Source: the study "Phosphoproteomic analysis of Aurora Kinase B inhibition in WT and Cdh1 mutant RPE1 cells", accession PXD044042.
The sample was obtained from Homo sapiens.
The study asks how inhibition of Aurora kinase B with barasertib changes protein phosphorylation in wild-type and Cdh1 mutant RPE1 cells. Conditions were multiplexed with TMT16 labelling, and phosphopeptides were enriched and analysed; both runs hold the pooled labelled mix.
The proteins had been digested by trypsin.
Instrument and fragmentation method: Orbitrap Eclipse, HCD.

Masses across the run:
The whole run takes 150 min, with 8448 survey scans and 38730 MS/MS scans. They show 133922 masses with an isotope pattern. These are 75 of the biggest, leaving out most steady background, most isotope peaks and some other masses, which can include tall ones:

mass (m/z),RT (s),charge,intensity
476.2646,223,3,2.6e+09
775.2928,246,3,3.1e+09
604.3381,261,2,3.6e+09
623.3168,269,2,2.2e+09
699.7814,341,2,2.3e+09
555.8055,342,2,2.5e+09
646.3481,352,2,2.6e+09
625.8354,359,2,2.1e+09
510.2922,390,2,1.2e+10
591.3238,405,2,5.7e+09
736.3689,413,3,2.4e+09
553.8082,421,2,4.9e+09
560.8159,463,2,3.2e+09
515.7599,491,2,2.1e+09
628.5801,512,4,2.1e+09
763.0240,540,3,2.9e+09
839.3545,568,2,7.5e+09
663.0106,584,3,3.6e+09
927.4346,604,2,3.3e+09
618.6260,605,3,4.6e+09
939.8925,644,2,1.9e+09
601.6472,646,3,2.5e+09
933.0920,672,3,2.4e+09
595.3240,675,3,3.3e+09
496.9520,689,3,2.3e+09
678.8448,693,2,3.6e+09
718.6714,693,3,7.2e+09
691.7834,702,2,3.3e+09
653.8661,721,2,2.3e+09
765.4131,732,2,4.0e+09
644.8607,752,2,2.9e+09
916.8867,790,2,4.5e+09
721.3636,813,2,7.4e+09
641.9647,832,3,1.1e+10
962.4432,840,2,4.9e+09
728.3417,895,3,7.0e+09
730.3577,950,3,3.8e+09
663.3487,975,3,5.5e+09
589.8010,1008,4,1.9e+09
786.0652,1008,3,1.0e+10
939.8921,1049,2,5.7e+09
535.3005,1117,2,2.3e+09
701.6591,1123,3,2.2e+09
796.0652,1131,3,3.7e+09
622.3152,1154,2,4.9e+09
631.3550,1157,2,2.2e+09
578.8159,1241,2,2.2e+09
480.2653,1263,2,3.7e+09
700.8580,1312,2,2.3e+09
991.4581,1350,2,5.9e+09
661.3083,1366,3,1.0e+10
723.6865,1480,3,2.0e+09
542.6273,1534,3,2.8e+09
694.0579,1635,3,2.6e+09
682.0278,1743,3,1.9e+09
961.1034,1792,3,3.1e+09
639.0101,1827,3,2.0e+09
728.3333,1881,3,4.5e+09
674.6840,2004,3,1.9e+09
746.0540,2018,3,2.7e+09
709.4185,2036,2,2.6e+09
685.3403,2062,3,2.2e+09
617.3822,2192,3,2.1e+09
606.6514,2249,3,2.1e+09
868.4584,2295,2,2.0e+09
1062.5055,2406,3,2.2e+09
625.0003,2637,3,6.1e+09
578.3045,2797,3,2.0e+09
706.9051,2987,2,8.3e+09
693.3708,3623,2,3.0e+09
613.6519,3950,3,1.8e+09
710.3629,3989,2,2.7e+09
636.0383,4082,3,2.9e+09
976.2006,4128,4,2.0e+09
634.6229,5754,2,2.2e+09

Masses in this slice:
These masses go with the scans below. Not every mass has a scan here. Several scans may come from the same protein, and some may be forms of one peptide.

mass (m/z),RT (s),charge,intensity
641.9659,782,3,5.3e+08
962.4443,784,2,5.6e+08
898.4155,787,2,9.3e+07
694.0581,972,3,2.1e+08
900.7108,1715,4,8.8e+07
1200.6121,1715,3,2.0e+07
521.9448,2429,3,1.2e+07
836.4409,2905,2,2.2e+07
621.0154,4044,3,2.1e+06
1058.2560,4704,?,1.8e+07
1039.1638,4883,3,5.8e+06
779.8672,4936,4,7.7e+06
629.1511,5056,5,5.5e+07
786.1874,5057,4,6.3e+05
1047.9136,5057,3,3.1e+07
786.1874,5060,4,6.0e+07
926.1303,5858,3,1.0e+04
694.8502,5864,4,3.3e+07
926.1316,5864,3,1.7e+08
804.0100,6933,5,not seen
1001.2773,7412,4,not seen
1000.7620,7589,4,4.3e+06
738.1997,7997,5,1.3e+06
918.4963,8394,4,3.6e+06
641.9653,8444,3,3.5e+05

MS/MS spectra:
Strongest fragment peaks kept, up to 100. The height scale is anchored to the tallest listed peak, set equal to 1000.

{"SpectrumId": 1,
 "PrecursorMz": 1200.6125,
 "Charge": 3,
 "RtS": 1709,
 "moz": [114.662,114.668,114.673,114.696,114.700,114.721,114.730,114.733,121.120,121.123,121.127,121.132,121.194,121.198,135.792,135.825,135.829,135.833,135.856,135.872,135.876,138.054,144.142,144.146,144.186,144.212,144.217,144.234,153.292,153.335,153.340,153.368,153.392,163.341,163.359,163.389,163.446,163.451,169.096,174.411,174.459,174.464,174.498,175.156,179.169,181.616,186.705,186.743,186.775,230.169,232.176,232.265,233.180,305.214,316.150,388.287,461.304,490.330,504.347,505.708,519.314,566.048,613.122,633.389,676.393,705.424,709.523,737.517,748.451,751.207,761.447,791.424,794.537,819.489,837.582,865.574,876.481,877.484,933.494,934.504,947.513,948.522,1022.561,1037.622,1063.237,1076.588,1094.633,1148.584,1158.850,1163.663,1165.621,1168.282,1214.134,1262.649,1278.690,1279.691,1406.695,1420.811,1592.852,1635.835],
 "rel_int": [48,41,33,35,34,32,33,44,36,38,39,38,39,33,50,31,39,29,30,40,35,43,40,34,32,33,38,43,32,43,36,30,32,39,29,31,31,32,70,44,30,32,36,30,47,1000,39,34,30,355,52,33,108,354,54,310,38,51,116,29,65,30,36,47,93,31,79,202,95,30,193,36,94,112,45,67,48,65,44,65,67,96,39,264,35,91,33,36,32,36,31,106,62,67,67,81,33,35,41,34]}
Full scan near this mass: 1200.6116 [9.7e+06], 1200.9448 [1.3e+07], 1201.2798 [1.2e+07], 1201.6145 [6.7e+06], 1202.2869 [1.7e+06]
Call: (tmtpro)-K(tmtpro)GAGDGS(ph)DEEVDGK(tmtpro)ADGAEAK(tmtpro)PAE 99%
Protein: Myosin-9 (MYH9, P35579)
Interpreted peaks:
whole tag 305.214
y3 316.150
b5^2 519.314
EAK(tmtpro) internal 633.389
DGK(tmtpro)A internal 676.393
a1 709.523
b1 737.517
y4 748.451
b2 794.537
y5 819.489
a3 837.582
b3 865.574
y6 948.522
b5 1037.622
y8 1076.588
b6 1094.633
b7-98 1163.663
y10 1262.649
b8-98 1278.690
b8-98 M+1 1279.691
b11-98 1635.835

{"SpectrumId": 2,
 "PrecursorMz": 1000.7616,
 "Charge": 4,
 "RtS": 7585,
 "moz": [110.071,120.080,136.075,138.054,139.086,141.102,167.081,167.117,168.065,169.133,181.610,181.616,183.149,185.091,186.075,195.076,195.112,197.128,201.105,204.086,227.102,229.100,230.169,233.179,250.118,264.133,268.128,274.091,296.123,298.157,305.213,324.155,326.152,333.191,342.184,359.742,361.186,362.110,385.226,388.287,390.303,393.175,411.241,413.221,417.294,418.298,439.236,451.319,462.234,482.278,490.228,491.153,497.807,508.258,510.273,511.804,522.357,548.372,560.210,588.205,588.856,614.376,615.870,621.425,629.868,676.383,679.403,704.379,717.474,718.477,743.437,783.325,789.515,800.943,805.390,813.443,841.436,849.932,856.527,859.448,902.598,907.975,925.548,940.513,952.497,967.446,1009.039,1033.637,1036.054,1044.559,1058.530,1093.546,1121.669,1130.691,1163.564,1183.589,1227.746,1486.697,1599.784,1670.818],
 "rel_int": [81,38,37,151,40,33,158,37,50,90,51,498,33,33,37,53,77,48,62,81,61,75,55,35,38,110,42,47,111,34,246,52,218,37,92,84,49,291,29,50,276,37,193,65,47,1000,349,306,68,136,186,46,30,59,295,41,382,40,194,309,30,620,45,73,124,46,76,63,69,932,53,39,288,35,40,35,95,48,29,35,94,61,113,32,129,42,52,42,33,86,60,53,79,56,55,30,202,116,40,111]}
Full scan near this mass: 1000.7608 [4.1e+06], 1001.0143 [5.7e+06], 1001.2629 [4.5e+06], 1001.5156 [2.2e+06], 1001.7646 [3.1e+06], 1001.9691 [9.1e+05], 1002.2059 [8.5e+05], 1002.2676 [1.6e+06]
Call: (tmtpro)-IPPMLS(ph)PVHVQDSTDLAPPS(ph)PEPPMLAPVAK(tmtpro) 99%
Protein: Transcription initiation factor TFIID subunit 3 (TAF3, Q5VWG9)
Interpreted peaks:
imm H 110.071
PP-28 internal 167.117
PV-28 internal 169.133
PP internal 195.112
PV internal 197.128
PM-28 internal 201.105
PE internal 227.102
PM internal 229.100
whole tag 305.213
PEP internal 324.155
PPM internal 326.152
PML internal 342.184
y4^2 359.742
PPS(ph) internal 362.110
a1 390.303
PMLA internal 413.221
b1 418.298
PPML internal 439.236
y1 451.319
PS(ph)PE internal 491.153
PPMLA internal 510.273
y2 522.357
PPS(ph)PE internal 588.205
y9^2 614.376
y3 621.425
b9-98^2 629.868
b10-98^2 679.403
y4 718.477
b4 743.437
y5 789.515
b12-98^2 800.943
b12^2 849.932
b5 856.527
y13^2 859.448
y6 902.598
y14^2 907.975
b6-98 925.548
b15-98^2 952.497
b16-98^2 1009.039
y7 1033.637
b17-98^2 1044.559
b17^2 1093.546
b8-98 1121.669
y8 1130.691
y9 1227.746

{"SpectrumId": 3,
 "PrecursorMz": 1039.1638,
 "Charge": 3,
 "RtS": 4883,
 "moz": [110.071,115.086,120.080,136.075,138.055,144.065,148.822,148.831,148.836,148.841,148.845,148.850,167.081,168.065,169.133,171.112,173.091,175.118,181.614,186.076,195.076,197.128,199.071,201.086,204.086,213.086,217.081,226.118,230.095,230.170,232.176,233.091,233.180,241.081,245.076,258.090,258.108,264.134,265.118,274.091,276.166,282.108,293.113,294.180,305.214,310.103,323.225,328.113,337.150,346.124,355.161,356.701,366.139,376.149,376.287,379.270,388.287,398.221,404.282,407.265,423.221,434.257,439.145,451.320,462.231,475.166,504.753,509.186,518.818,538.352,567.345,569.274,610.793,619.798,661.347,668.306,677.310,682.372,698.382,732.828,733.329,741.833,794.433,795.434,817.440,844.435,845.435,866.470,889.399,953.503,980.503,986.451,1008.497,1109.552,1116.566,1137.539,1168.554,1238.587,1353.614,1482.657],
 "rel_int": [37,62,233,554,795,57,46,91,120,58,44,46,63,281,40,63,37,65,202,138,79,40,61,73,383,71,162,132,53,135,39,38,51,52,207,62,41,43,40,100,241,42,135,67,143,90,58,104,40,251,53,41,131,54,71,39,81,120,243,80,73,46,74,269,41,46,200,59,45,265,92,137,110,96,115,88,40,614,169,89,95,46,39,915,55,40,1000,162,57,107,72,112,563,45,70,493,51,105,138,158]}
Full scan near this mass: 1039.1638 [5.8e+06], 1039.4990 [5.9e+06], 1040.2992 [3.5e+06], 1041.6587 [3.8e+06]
Call: (tmtpro)-VYDYYETDEFAVAEYSAPC(cam)SK(tmtpro) 99%
Protein: Alpha-2-macroglobulin (A2M, Q7SIH1, Bos taurus), a common contaminant
Interpreted peaks:
imm F 120.080
imm Y 136.075
AV internal 171.112
AE-28 internal 173.091
TD-18 internal 199.071
AE internal 201.086
TD internal 217.081
PC(cam)-28 internal 230.095
DE internal 245.076
PC(cam) internal 258.090
YE-28 internal 265.118
YE internal 293.113
whole tag 305.214
ETD-18 internal 328.113
ETD internal 346.124
a1 376.287
y4^2 398.221
b1 404.282
y1 451.320
ETDE internal 475.166
YETD internal 509.186
y2 538.352
b2 567.345
b3 682.372
y3 698.382
y4 795.434
a4 817.440
b4 845.435
y5 866.470
y6 953.503
a5 980.503
b5 1008.497
a6 1109.552
y7 1116.566
b6 1137.539
b7 1238.587
b8 1353.614
b9 1482.657

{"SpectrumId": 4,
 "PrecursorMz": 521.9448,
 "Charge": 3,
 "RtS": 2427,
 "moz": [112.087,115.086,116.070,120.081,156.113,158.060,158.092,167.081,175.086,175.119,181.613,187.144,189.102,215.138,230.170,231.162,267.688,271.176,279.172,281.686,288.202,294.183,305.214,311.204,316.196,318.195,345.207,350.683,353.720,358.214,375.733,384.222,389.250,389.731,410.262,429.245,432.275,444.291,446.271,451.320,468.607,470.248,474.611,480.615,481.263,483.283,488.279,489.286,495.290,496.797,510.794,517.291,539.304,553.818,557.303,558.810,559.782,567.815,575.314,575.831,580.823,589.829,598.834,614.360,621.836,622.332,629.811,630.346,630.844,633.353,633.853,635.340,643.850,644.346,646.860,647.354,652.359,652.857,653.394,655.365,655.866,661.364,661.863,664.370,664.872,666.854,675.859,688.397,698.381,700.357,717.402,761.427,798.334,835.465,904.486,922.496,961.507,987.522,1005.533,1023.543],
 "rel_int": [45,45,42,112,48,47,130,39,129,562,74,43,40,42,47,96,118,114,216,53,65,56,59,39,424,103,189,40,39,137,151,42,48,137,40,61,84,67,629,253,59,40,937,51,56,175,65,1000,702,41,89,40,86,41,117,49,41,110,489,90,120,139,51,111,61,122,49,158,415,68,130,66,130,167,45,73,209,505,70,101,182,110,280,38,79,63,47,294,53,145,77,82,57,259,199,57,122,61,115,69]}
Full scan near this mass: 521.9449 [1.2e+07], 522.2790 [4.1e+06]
Call: (tmtpro)-RTS(ph)FLEGTLR 90%; alternatively (tmtpro)-RT(ph)SFLEGTLR 5%
Same sequence; the site is what is uncertain.
Protein: Unconventional myosin-X (MYO10, Q9HD67)
Interpreted peaks, taking the likeliest candidate:
imm R-17 112.087
imm F 120.081
y1-17 158.092
y1 175.119
b1^2 231.162
y2-17 271.176
b2^2 281.686
y2 288.202
whole tag 305.214
b3-98^2 316.196
y3 389.250
b4-98^2 389.731
y4-17 429.245
y4 446.271
precursor-98^3 489.286
b6-98^2 510.794
b7-98^2 539.304
y5-18 557.303
b6^2 559.782
y5 575.314
b8-98^2 589.829
b8-18^2 629.811
y6 688.397
y7 835.465
y8-98 904.486
y9-98 1005.533

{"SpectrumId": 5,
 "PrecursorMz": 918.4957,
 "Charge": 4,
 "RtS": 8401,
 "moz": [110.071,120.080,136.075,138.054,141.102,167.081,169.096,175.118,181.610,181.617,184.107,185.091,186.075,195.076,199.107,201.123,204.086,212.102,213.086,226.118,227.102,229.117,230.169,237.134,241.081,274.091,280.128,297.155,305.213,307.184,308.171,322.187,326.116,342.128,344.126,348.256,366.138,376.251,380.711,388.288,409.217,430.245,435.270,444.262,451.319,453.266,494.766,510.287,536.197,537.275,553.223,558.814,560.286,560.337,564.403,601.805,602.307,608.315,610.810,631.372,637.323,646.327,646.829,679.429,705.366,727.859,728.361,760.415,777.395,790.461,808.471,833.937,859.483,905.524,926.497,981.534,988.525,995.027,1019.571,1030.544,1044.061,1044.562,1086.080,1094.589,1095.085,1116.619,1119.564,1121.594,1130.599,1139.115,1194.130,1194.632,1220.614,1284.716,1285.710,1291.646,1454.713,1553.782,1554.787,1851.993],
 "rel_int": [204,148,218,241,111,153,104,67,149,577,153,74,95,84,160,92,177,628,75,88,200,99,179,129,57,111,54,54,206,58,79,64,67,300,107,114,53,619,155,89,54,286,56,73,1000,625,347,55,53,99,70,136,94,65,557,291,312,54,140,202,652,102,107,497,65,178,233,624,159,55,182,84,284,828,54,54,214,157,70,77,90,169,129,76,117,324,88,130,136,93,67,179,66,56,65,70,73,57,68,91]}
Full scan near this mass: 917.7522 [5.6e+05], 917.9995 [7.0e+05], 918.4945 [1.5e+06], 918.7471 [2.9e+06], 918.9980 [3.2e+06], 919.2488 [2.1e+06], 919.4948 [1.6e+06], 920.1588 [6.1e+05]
Call: (tmtpro)-APSAEVEMTAYVILAHVTAQPAPNPEDLK(tmtpro) 99%
Protein: Alpha-2-macroglobulin (A2M, Q7SIH1, Bos taurus), a common contaminant
Interpreted peaks:
imm H 110.071
imm Y 136.075
PA-28 internal 141.102
PS-18 internal 167.081
PA internal 169.096
PN-28 internal 184.107
PS internal 185.091
PE-28 internal 199.107
VT internal 201.123
PN internal 212.102
QP internal 226.118
PE internal 227.102
EV internal 229.117
HV internal 237.134
AQP internal 297.155
whole tag 305.213
AHV internal 308.171
LAH internal 322.187
PED internal 342.128
a1 348.256
b1 376.251
AHVT internal 409.217
ILAH internal 435.270
y5-18^2 444.262
y1 451.319
y5^2 453.266
y6^2 510.287
PNPED internal 553.223
y7^2 558.814
b3 560.337
y2 564.403
b4 631.372
y3 679.429
b5 760.415
y4-18 790.461
y4 808.471
b6 859.483
y5 905.524
b7 988.525
y6 1019.571
b17^2 1044.061
b17^2 M+1 1044.562
b18^2 1094.589
b18^2 M+1 1095.085
y7 1116.619
b8 1119.564
b20^2 1194.130
b20^2 M+1 1194.632
b9 1220.614
y9 1284.716
y9 M+1 1285.710
b10 1291.646
b11 1454.713
b12 1553.782
b12 M+1 1554.787

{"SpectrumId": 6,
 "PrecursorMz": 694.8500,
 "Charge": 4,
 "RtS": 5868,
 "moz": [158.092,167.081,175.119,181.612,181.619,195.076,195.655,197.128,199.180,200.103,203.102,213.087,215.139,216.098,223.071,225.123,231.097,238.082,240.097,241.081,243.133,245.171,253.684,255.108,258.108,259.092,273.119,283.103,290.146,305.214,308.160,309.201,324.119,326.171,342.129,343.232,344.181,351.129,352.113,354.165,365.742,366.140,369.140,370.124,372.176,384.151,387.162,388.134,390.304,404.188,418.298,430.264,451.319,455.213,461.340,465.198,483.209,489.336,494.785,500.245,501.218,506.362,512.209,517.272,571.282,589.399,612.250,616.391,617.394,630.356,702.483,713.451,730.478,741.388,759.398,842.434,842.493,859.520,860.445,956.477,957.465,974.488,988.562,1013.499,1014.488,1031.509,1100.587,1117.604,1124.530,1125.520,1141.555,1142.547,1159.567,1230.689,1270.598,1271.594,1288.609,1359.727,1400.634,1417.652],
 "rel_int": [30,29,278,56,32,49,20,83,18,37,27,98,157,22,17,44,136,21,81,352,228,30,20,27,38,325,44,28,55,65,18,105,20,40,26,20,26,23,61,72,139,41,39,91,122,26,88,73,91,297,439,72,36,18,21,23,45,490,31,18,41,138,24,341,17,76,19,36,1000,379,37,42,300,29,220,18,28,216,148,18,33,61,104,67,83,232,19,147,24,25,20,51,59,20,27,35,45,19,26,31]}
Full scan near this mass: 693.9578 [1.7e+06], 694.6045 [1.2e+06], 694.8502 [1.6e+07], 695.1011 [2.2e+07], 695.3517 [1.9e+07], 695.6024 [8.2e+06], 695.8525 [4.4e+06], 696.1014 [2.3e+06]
Call: (tmtpro)-IAQLEEELEEEQGNTELINDR 99%
Protein: Myosin-9 (MYH9, P35579)
Interpreted peaks:
y1-17 158.092
y1 175.119
AQ internal 200.103
TE-28 internal 203.102
TE-18 internal 213.087
LE-28 internal 215.139
NT internal 216.098
LE-18 internal 225.123
TE internal 231.097
EQ-18 internal 240.097
EE-18 internal 241.081
LE internal 243.133
EQ internal 258.108
EE internal 259.092
y2-17 273.119
y2 290.146
whole tag 305.214
TEL-18 internal 326.171
TEL internal 344.181
LEE-18 internal 354.165
EEE-18 internal 370.124
LEE internal 372.176
y3-17 387.162
EEE internal 388.134
a1 390.304
y3 404.188
b1 418.298
a2 461.340
b2 489.336
y4-17 500.245
LEEE internal 501.218
y4 517.272
y10-18^2 571.282
a3 589.399
b3 617.394
y5 630.356
a4 702.483
b4-17 713.451
b4 730.478
y6-18 741.388
y6 759.398
y7-18 842.434
b5-17 842.493
b5 859.520
y7 860.445
y8-18 956.477
y8-17 957.465
y8 974.488
b6 988.562
y9-18 1013.499
y9-17 1014.488
y9 1031.509
b7-17 1100.587
b7 1117.604
y10-18 1141.555
y10-17 1142.547
y10 1159.567
b8 1230.689
y11-18 1270.598
y11-17 1271.594
y11 1288.609
b9 1359.727
y12-17 1400.634
y12 1417.652

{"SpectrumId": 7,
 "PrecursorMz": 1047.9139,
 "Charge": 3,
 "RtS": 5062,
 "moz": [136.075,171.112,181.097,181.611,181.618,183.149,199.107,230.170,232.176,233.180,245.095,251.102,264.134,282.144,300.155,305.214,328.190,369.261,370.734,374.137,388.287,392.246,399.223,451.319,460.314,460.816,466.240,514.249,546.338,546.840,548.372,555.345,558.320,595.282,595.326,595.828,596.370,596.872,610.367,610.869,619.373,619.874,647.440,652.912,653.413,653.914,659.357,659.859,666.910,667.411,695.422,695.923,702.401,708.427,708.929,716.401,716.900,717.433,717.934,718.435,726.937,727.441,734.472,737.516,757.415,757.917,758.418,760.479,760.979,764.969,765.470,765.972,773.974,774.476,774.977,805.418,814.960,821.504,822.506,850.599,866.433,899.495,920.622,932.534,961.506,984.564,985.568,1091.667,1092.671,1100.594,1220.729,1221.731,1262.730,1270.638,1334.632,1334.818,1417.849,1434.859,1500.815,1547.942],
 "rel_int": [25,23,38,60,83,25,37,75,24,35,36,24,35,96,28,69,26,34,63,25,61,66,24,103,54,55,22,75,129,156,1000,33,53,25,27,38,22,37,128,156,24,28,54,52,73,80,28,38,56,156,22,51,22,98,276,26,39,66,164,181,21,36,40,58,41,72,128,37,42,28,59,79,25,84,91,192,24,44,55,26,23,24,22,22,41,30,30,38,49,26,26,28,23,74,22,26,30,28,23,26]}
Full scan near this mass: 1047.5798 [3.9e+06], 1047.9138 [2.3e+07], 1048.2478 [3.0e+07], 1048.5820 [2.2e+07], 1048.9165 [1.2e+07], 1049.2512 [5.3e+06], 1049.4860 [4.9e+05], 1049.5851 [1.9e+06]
Call: (tmtpro)-K(tmtpro)LS(ph)GDQITLPTTVDYSSVPK(tmtpro) 99%
Protein: Receptor-binding cancer antigen expressed on SiSo cells (EBAG9, O00559)
Interpreted peaks:
imm Y 136.075
PTT-18 internal 282.144
PTT internal 300.155
whole tag 305.214
b1^2 369.261
PTTV internal 399.223
y1 451.319
b3-98^2 460.314
b3-98^2 M+1 460.816
PTTVD internal 514.249
b5-98^2 546.338
b5-98^2 M+1 546.840
y2 548.372
b5^2 595.326
b5^2 M+1 595.828
b6-98^2 610.367
b6-98^2 M+1 610.869
y3 647.440
b6^2 659.357
b6^2 M+1 659.859
b7-98^2 666.910
y4 734.472
b1 737.516
b8-18^2 757.415
b8-18^2 M+1 757.917
b8-18^2 M+2 758.418
b9-98^2 773.974
y5 821.504
b10-98^2 822.506
b2 850.599
y6 984.564
y6 M+1 985.568
b5-98 1091.667
b5-98 M+1 1092.671

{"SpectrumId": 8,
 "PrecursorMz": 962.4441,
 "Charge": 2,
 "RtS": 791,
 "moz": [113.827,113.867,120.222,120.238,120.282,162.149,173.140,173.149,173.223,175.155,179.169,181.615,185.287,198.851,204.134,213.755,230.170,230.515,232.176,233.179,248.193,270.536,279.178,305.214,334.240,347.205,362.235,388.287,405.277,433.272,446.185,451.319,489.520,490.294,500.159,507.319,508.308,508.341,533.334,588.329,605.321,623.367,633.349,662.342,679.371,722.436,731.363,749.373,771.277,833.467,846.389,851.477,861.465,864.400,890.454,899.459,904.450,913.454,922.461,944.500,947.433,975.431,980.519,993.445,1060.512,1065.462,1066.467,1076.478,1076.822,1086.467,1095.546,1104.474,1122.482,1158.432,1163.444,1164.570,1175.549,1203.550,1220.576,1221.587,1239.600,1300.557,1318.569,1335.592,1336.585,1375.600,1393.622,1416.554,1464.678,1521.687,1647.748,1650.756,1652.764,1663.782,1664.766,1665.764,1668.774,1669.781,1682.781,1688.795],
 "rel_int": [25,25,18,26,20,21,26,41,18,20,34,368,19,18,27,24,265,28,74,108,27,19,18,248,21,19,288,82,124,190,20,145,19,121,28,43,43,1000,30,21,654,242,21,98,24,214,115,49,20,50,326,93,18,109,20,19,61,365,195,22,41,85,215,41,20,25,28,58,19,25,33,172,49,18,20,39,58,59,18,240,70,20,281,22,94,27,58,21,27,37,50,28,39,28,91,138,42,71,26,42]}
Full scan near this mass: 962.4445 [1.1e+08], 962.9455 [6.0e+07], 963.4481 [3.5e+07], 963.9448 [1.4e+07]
Call: (tmtpro)-GAGDGS(ph)DEEVDGK(tmtpro) 99%
Protein: Myosin-9 (MYH9, P35579)
Interpreted peaks:
whole tag 305.214
a1 334.240
b1 362.235
a2 405.277
b2 433.272
y1 451.319
b3 490.294
y2 508.341
b4 605.321
y3 623.367
b5 662.342
y4 722.436
b6-98 731.363
y5-18 833.467
b7-98 846.389
y5 851.477
precursor-98^2 913.454
b8-98 975.431
y6 980.519
y7 1095.546
b9-98 1104.474
y8-98 1164.570
b10-98 1203.550
y9-98 1221.587
b11-98 1318.569
b12-98 1375.600
b11 1416.554
y12-98 1464.678

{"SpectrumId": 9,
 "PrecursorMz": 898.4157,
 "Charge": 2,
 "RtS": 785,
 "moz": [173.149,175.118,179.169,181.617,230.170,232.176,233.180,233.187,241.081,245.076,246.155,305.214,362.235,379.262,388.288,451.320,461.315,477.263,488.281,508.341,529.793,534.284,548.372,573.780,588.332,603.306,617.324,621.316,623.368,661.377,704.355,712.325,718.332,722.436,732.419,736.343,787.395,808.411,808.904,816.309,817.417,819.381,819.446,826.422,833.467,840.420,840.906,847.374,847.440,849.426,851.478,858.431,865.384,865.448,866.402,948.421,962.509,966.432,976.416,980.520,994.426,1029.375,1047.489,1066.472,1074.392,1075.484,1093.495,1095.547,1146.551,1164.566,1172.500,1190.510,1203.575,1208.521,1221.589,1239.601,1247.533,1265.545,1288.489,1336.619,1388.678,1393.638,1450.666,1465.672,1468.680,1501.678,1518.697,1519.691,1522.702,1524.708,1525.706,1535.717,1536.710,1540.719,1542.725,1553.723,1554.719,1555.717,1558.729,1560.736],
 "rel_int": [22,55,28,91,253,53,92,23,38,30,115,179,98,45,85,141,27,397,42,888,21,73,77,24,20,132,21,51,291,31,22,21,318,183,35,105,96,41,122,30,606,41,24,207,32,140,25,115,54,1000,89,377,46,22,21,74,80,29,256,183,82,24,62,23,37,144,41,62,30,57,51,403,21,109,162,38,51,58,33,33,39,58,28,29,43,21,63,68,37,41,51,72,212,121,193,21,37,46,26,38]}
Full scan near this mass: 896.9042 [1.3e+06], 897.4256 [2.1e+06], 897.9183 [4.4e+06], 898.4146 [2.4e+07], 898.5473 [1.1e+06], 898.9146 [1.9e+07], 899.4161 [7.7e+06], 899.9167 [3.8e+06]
Against scan 8, this peptide measures about 128.06 Da lighter. Shared peaks include that scan's b1, y1, y2, y3, y4, y5, y6 and y7. Moved by the same mass: that scan's b4 to 477.263 (b2 here), b5 to 534.284 (b3 here), b11 to 1288.489 (b9 here).
Call: (tmtpro)-GDGS(ph)DEEVDGK(tmtpro) 99%
Protein: Myosin-9 (MYH9, P35579)
Interpreted peaks:
DE internal 245.076
whole tag 305.214
b1 362.235
y1 451.320
b2 477.263
y2 508.341
b3 534.284
b4-98 603.306
y3 623.368
b5-98 718.332
y4 722.436
b5 816.309
y5-18 833.467
b6-98 847.374
precursor-98^2 849.426
y5 851.478
y6-18 962.509
b7-98 976.416
y6 980.520
b7 1074.392
b8-98 1075.484
y7 1095.547
y8-98 1164.566
b9-98 1190.510
y9-98 1221.589
b10-98 1247.533
b9 1288.489
y10-98 1336.619

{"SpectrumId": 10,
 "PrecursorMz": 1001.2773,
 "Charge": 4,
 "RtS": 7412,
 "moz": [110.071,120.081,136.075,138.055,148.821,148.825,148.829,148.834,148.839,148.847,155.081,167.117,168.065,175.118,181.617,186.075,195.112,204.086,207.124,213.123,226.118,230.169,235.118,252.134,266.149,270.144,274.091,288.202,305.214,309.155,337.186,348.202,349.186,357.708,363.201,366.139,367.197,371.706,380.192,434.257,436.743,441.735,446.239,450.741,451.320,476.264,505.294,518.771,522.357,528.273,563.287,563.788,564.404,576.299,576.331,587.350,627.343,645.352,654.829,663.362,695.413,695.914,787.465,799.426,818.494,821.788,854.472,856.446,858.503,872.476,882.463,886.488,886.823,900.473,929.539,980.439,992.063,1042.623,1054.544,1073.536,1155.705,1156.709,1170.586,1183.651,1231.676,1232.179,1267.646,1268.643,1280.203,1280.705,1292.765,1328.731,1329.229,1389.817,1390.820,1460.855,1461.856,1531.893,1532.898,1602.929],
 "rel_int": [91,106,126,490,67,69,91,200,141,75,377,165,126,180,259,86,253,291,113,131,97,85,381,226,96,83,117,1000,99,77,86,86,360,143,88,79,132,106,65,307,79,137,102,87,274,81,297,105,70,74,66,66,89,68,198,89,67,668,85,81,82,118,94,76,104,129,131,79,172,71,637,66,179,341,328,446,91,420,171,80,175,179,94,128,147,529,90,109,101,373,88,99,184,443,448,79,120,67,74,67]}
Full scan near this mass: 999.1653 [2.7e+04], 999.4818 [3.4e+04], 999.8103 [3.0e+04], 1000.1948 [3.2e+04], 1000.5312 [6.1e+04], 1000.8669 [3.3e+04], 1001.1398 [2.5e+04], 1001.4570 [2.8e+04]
Call: (tmtpro)-EAAS(ph)PGTPGPPPPPPAASGPGPGAAAAPHLLAASILADLR 98%
Protein: Krueppel-like factor 16 (KLF16, Q9BXK1)
Interpreted peaks:
imm H 110.071
y1 175.118
PGA internal 226.118
PGP internal 252.134
PPA internal 266.149
y2 288.202
whole tag 305.214
GPGP internal 309.155
PPAA internal 337.186
PHL internal 348.202
PGPP internal 349.186
PPPA internal 363.201
PGPGA internal 380.192
b1 434.257
PGPPP internal 446.239
b2 505.294
b3 576.331
y5 587.350
b4-98 645.352
y13^2 695.413
y13^2 M+1 695.914
y7 787.465
b6-98 799.426
y8 858.503
b7-98 900.473
y9 929.539
b7-18 980.439
y10 1042.623
b9-98 1054.544
y11 1155.705
y11 M+1 1156.709
y27^2 1231.676
y28^2 1280.203
y12 1292.765
y29^2 1328.731
y29^2 M+1 1329.229
y13 1389.817
y13 M+1 1390.820
y14 1460.855
y14 M+1 1461.856
y15 1531.893
y15 M+1 1532.898
y16 1602.929

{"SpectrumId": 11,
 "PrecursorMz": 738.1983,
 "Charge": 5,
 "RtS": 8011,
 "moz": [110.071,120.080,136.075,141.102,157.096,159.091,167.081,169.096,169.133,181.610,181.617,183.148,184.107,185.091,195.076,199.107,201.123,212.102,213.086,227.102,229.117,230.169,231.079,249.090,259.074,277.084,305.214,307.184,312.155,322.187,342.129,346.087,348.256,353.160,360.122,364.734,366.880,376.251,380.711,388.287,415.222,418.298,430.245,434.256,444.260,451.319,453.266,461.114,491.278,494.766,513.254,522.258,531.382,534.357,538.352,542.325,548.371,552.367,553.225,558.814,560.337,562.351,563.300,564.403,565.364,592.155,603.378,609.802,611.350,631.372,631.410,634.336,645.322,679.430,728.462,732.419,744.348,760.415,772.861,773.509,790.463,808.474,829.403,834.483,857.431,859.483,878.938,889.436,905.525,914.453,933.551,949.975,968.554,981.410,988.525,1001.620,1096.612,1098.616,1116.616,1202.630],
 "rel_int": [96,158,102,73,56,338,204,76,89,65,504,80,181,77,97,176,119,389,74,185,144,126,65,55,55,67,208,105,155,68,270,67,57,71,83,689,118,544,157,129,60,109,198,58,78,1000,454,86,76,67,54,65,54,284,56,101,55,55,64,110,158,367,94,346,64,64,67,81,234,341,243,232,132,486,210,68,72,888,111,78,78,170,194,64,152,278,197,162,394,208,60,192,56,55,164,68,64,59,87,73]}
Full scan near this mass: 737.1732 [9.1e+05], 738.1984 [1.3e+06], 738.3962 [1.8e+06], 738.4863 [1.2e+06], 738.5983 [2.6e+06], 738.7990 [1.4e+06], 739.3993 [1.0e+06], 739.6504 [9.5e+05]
Against scan 5, the neutral mass is about 16.00 Da heavier. Shared peaks include scan 5's y1, y2, y3, y4, y5, y5^2, y7 and y7^2.
Call: (tmtpro)-APSAEVEM(ox)TAYVILAHVTAQPAPNPEDLK(tmtpro) 90%
Protein: Alpha-2-macroglobulin (A2M, Q7SIH1, Bos taurus), a common contaminant
Interpreted peaks:
imm H 110.071
imm Y 136.075
whole tag 305.214
LAH internal 322.187
PED internal 342.129
a1 348.256
b1 376.251
y5-18^2 444.260
y1 451.319
y5^2 453.266
b3-18 542.325
PNPED internal 553.225
y7^2 558.814
b3 560.337
y2 564.403
a4 603.378
b4 631.372
y3 679.430
a5 732.419
b5 760.415
y4-18 790.463
y4 808.474
b6 859.483
y5 905.525
b7 988.525
y7-18 1098.616
y7 1116.616

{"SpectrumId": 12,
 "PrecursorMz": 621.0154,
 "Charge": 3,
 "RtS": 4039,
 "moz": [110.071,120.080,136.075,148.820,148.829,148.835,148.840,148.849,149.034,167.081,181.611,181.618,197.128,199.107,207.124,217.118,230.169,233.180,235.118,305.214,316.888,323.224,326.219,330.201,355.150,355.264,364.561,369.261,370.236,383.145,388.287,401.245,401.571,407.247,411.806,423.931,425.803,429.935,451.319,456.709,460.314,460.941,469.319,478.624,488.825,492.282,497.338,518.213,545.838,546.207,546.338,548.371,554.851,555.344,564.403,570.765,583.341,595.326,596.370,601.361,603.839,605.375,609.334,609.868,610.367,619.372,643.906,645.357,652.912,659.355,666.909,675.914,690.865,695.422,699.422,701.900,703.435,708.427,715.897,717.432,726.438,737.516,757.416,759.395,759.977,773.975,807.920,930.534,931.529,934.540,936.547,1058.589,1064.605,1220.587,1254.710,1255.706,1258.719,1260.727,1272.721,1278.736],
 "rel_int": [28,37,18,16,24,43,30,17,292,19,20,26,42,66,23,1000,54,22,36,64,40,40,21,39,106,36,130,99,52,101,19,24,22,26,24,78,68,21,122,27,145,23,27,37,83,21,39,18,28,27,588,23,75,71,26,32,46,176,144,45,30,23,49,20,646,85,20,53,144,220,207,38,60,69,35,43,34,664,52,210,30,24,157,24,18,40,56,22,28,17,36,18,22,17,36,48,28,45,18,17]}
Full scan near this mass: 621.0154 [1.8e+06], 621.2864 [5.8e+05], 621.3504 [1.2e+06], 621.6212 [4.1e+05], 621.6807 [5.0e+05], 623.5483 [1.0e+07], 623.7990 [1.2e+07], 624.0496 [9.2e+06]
Relative to scan 7, this peptide measures about 1280.70 Da lighter. The peaks in common include scan 7's b1, b1^2, b5^2 and b6^2.
Call: (tmtpro)-K(tmtpro)LS(ph)GDQITLPT 99%
Protein: Receptor-binding cancer antigen expressed on SiSo cells (EBAG9, O00559)
Interpreted peaks:
y2-18 199.107
y2 217.118
whole tag 305.214
y3 330.201
b1^2 369.261
b2^2 425.803
b3-98^2 460.314
b4-98^2 488.825
b5-98^2 546.338
b5^2 595.326
b6-98^2 610.367
b6^2 659.355
b7-98^2 666.909
b7^2 715.897
b8-98^2 717.432
b1 737.516
b8-18^2 757.416
b9-98^2 773.975

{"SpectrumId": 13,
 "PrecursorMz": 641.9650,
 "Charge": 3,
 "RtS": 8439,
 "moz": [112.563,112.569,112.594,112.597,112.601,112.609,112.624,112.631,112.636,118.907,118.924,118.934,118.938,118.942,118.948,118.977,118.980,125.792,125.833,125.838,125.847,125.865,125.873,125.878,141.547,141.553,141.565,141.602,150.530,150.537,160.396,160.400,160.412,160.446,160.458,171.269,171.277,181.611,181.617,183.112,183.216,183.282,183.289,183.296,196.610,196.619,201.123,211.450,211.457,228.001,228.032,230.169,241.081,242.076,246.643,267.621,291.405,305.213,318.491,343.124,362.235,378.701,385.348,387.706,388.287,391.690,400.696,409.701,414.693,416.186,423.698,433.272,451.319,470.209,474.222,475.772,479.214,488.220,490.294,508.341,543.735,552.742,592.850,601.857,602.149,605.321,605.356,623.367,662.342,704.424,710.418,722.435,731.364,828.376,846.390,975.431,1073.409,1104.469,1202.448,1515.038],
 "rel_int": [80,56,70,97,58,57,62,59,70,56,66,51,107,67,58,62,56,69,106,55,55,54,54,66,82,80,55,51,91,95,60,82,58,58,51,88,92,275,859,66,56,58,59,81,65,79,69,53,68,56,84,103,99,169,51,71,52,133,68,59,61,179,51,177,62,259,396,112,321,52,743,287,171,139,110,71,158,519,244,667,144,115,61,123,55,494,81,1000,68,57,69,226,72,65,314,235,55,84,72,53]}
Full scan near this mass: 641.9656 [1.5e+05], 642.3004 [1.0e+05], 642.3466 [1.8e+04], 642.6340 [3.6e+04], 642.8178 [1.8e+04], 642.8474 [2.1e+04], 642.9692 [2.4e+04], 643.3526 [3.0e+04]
The same neutral mass as scan 8, in a different charge state, but 127 min later. The peaks in common include scan 8's b2, b3, b4, b5, y1, y2, y3 and y4.
Call: (tmtpro)-GAGDGS(ph)DEEVDGK(tmtpro) 99%
Protein: Myosin-9 (MYH9, P35579)
Interpreted peaks:
whole tag 305.213
b1 362.235
b2 433.272
y1 451.319
b3 490.294
y2 508.341
b4 605.321
y3-18 605.356
y3 623.367
b5 662.342
y4-18 704.424
y4 722.435
b6-98 731.364
b7-98 846.390
b8-98 975.431
b8 1073.409
b9-98 1104.469
b9 1202.448

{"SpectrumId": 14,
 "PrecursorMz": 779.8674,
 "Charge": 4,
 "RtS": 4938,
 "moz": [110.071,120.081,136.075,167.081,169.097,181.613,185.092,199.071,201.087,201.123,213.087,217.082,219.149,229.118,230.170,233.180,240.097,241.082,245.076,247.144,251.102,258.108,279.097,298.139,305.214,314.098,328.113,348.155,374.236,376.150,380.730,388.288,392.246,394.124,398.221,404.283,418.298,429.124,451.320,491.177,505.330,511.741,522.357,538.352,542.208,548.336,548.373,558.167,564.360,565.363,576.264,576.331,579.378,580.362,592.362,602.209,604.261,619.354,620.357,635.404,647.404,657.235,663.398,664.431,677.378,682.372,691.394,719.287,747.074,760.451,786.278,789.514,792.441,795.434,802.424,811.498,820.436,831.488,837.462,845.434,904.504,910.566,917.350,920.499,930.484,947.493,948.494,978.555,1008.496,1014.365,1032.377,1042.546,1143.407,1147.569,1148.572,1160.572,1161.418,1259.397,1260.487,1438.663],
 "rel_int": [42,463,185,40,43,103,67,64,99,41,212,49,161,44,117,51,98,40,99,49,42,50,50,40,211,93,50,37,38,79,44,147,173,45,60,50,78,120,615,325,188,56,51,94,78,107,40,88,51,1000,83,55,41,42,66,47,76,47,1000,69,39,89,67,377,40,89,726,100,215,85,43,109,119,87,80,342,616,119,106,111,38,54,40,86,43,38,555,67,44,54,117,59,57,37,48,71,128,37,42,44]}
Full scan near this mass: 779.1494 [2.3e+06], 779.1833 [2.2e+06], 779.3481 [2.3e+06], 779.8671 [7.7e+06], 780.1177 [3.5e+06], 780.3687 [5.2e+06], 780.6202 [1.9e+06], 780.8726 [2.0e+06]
Call: (tmtpro)-VYDYYETDEFAVAEYSAPC(cam)SK(tmtpro) at M+1 50%
Protein: Alpha-2-macroglobulin (A2M, Q7SIH1, Bos taurus), a common contaminant, if the peptide is right
Interpreted peaks:
imm F 120.081
imm Y 136.075
whole tag 305.214
y4^2 398.221
b1 404.283
y1 451.320
y2 538.352
b3 682.372
y4 795.434
b4 845.434
b5 1008.496

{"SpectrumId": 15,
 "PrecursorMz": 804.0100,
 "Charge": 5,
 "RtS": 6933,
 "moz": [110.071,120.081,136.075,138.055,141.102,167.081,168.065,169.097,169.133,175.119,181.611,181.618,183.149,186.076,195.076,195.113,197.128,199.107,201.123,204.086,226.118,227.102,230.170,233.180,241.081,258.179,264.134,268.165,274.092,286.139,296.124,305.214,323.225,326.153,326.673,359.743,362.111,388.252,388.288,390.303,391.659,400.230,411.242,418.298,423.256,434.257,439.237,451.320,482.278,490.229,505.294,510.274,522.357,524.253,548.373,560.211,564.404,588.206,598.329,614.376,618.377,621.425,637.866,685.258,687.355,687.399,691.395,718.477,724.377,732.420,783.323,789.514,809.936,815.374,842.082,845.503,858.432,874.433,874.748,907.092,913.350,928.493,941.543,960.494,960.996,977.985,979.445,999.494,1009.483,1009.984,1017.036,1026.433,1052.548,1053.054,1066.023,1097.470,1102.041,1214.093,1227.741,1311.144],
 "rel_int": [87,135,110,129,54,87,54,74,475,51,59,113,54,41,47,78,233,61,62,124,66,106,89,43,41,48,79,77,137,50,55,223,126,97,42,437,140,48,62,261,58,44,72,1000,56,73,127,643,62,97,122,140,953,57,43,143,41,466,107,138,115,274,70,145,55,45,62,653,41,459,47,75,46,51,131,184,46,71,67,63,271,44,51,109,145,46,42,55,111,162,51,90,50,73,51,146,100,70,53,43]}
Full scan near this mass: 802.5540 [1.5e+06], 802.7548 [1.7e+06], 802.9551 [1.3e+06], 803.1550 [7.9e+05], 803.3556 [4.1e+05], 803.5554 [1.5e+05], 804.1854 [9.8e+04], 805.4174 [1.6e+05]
Compared with scan 2, this peptide measures about 16.00 Da heavier. Recurring here: scan 2's y1, y2, y3, y4, y4^2, y5, y9 and y9^2.
Call: (tmtpro)-IPPM(ox)LS(ph)PVHVQDSTDLAPPS(ph)PEPPMLAPVAK(tmtpro) 90%
Protein: Transcription initiation factor TFIID subunit 3 (TAF3, Q5VWG9)
Interpreted peaks:
imm H 110.071
APV internal 268.165
whole tag 305.214
PPM internal 326.153
y4^2 359.743
PPS(ph) internal 362.111
a1 390.303
b1 418.298
PPML internal 439.237
y1 451.320
PPMLA internal 510.274
y2 522.357
PPS(ph)PE internal 588.206
y9^2 614.376
y3 621.425
b9-98^2 637.866
PPS(ph)PEP internal 685.258
b10-98^2 687.399
y4 718.477
y5 789.514
b6-98 941.543
b15-98^2 960.494
b15-98^2 M+1 960.996
b15^2 1009.483
b15^2 M+1 1009.984
b16-98^2 1017.036
b17-98^2 1052.548
b17-98^2 M+1 1053.054
b16^2 1066.023
y9 1227.741

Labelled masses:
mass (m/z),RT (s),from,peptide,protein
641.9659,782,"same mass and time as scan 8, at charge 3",(tmtpro)-GAGDGS(ph)DEEVDGK(tmtpro),MYH9
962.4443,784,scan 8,(tmtpro)-GAGDGS(ph)DEEVDGK(tmtpro),MYH9
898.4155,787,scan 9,(tmtpro)-GDGS(ph)DEEVDGK(tmtpro),MYH9
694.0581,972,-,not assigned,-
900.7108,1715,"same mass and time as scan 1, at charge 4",(tmtpro)-K(tmtpro)GAGDGS(ph)DEEVDGK(tmtpro)ADGAEAK(tmtpro)PAE,MYH9
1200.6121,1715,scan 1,(tmtpro)-K(tmtpro)GAGDGS(ph)DEEVDGK(tmtpro)ADGAEAK(tmtpro)PAE,MYH9
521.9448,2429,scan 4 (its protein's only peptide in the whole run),(tmtpro)-RTS(ph)FLEGTLR (site uncertain),MYO10 (rests on one peptide)
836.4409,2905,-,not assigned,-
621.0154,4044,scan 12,(tmtpro)-K(tmtpro)LS(ph)GDQITLPT,EBAG9
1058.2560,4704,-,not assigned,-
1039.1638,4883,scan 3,(tmtpro)-VYDYYETDEFAVAEYSAPC(cam)SK(tmtpro),"A2M of Bos taurus, a contaminant"
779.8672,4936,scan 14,(tmtpro)-VYDYYETDEFAVAEYSAPC(cam)SK(tmtpro) at M+1 (uncertain),"A2M of Bos taurus, a contaminant, if the peptide is right"
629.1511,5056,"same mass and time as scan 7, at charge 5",(tmtpro)-K(tmtpro)LS(ph)GDQITLPTTVDYSSVPK(tmtpro),EBAG9
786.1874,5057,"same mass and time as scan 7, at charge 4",(tmtpro)-K(tmtpro)LS(ph)GDQITLPTTVDYSSVPK(tmtpro),EBAG9
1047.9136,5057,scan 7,(tmtpro)-K(tmtpro)LS(ph)GDQITLPTTVDYSSVPK(tmtpro),EBAG9
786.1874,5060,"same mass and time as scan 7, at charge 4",(tmtpro)-K(tmtpro)LS(ph)GDQITLPTTVDYSSVPK(tmtpro),EBAG9
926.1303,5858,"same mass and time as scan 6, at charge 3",(tmtpro)-IAQLEEELEEEQGNTELINDR,MYH9
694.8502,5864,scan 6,(tmtpro)-IAQLEEELEEEQGNTELINDR,MYH9
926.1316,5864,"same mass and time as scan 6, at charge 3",(tmtpro)-IAQLEEELEEEQGNTELINDR,MYH9
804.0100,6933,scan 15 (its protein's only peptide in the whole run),(tmtpro)-IPPM(ox)LS(ph)PVHVQDSTDLAPPS(ph)PEPPMLAPVAK(tmtpro),TAF3 (rests on one peptide)
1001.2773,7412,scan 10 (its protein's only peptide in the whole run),(tmtpro)-EAAS(ph)PGTPGPPPPPPAASGPGPGAAAAPHLLAASILADLR,KLF16 (rests on one peptide)
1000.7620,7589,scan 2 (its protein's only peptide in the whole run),(tmtpro)-IPPMLS(ph)PVHVQDSTDLAPPS(ph)PEPPMLAPVAK(tmtpro),TAF3 (rests on one peptide)
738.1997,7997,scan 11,(tmtpro)-APSAEVEM(ox)TAYVILAHVTAQPAPNPEDLK(tmtpro),"A2M of Bos taurus, a contaminant"
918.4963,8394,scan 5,(tmtpro)-APSAEVEMTAYVILAHVTAQPAPNPEDLK(tmtpro),"A2M of Bos taurus, a contaminant"
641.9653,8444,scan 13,(tmtpro)-GAGDGS(ph)DEEVDGK(tmtpro),MYH9

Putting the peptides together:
- Scans 1, 6, 8, 9 and 13: 4 peptides of Myosin-9 (MYH9, P35579). These scans cover residues 1731-1751 and 1937-1960 of its 1960 residues.
- Scans 3, 5 and 11: 2 peptides of Alpha-2-macroglobulin (A2M, Q7SIH1, Bos taurus), a common contaminant. These scans cover residues 1238-1266 and 1485-1505 of its 1510 residues. Scan 14 may belong here too.
- Scans 7 and 12: 2 peptides of Receptor-binding cancer antigen expressed on SiSo cells (EBAG9, O00559). These scans cover residues 34-53 of its 213 residues.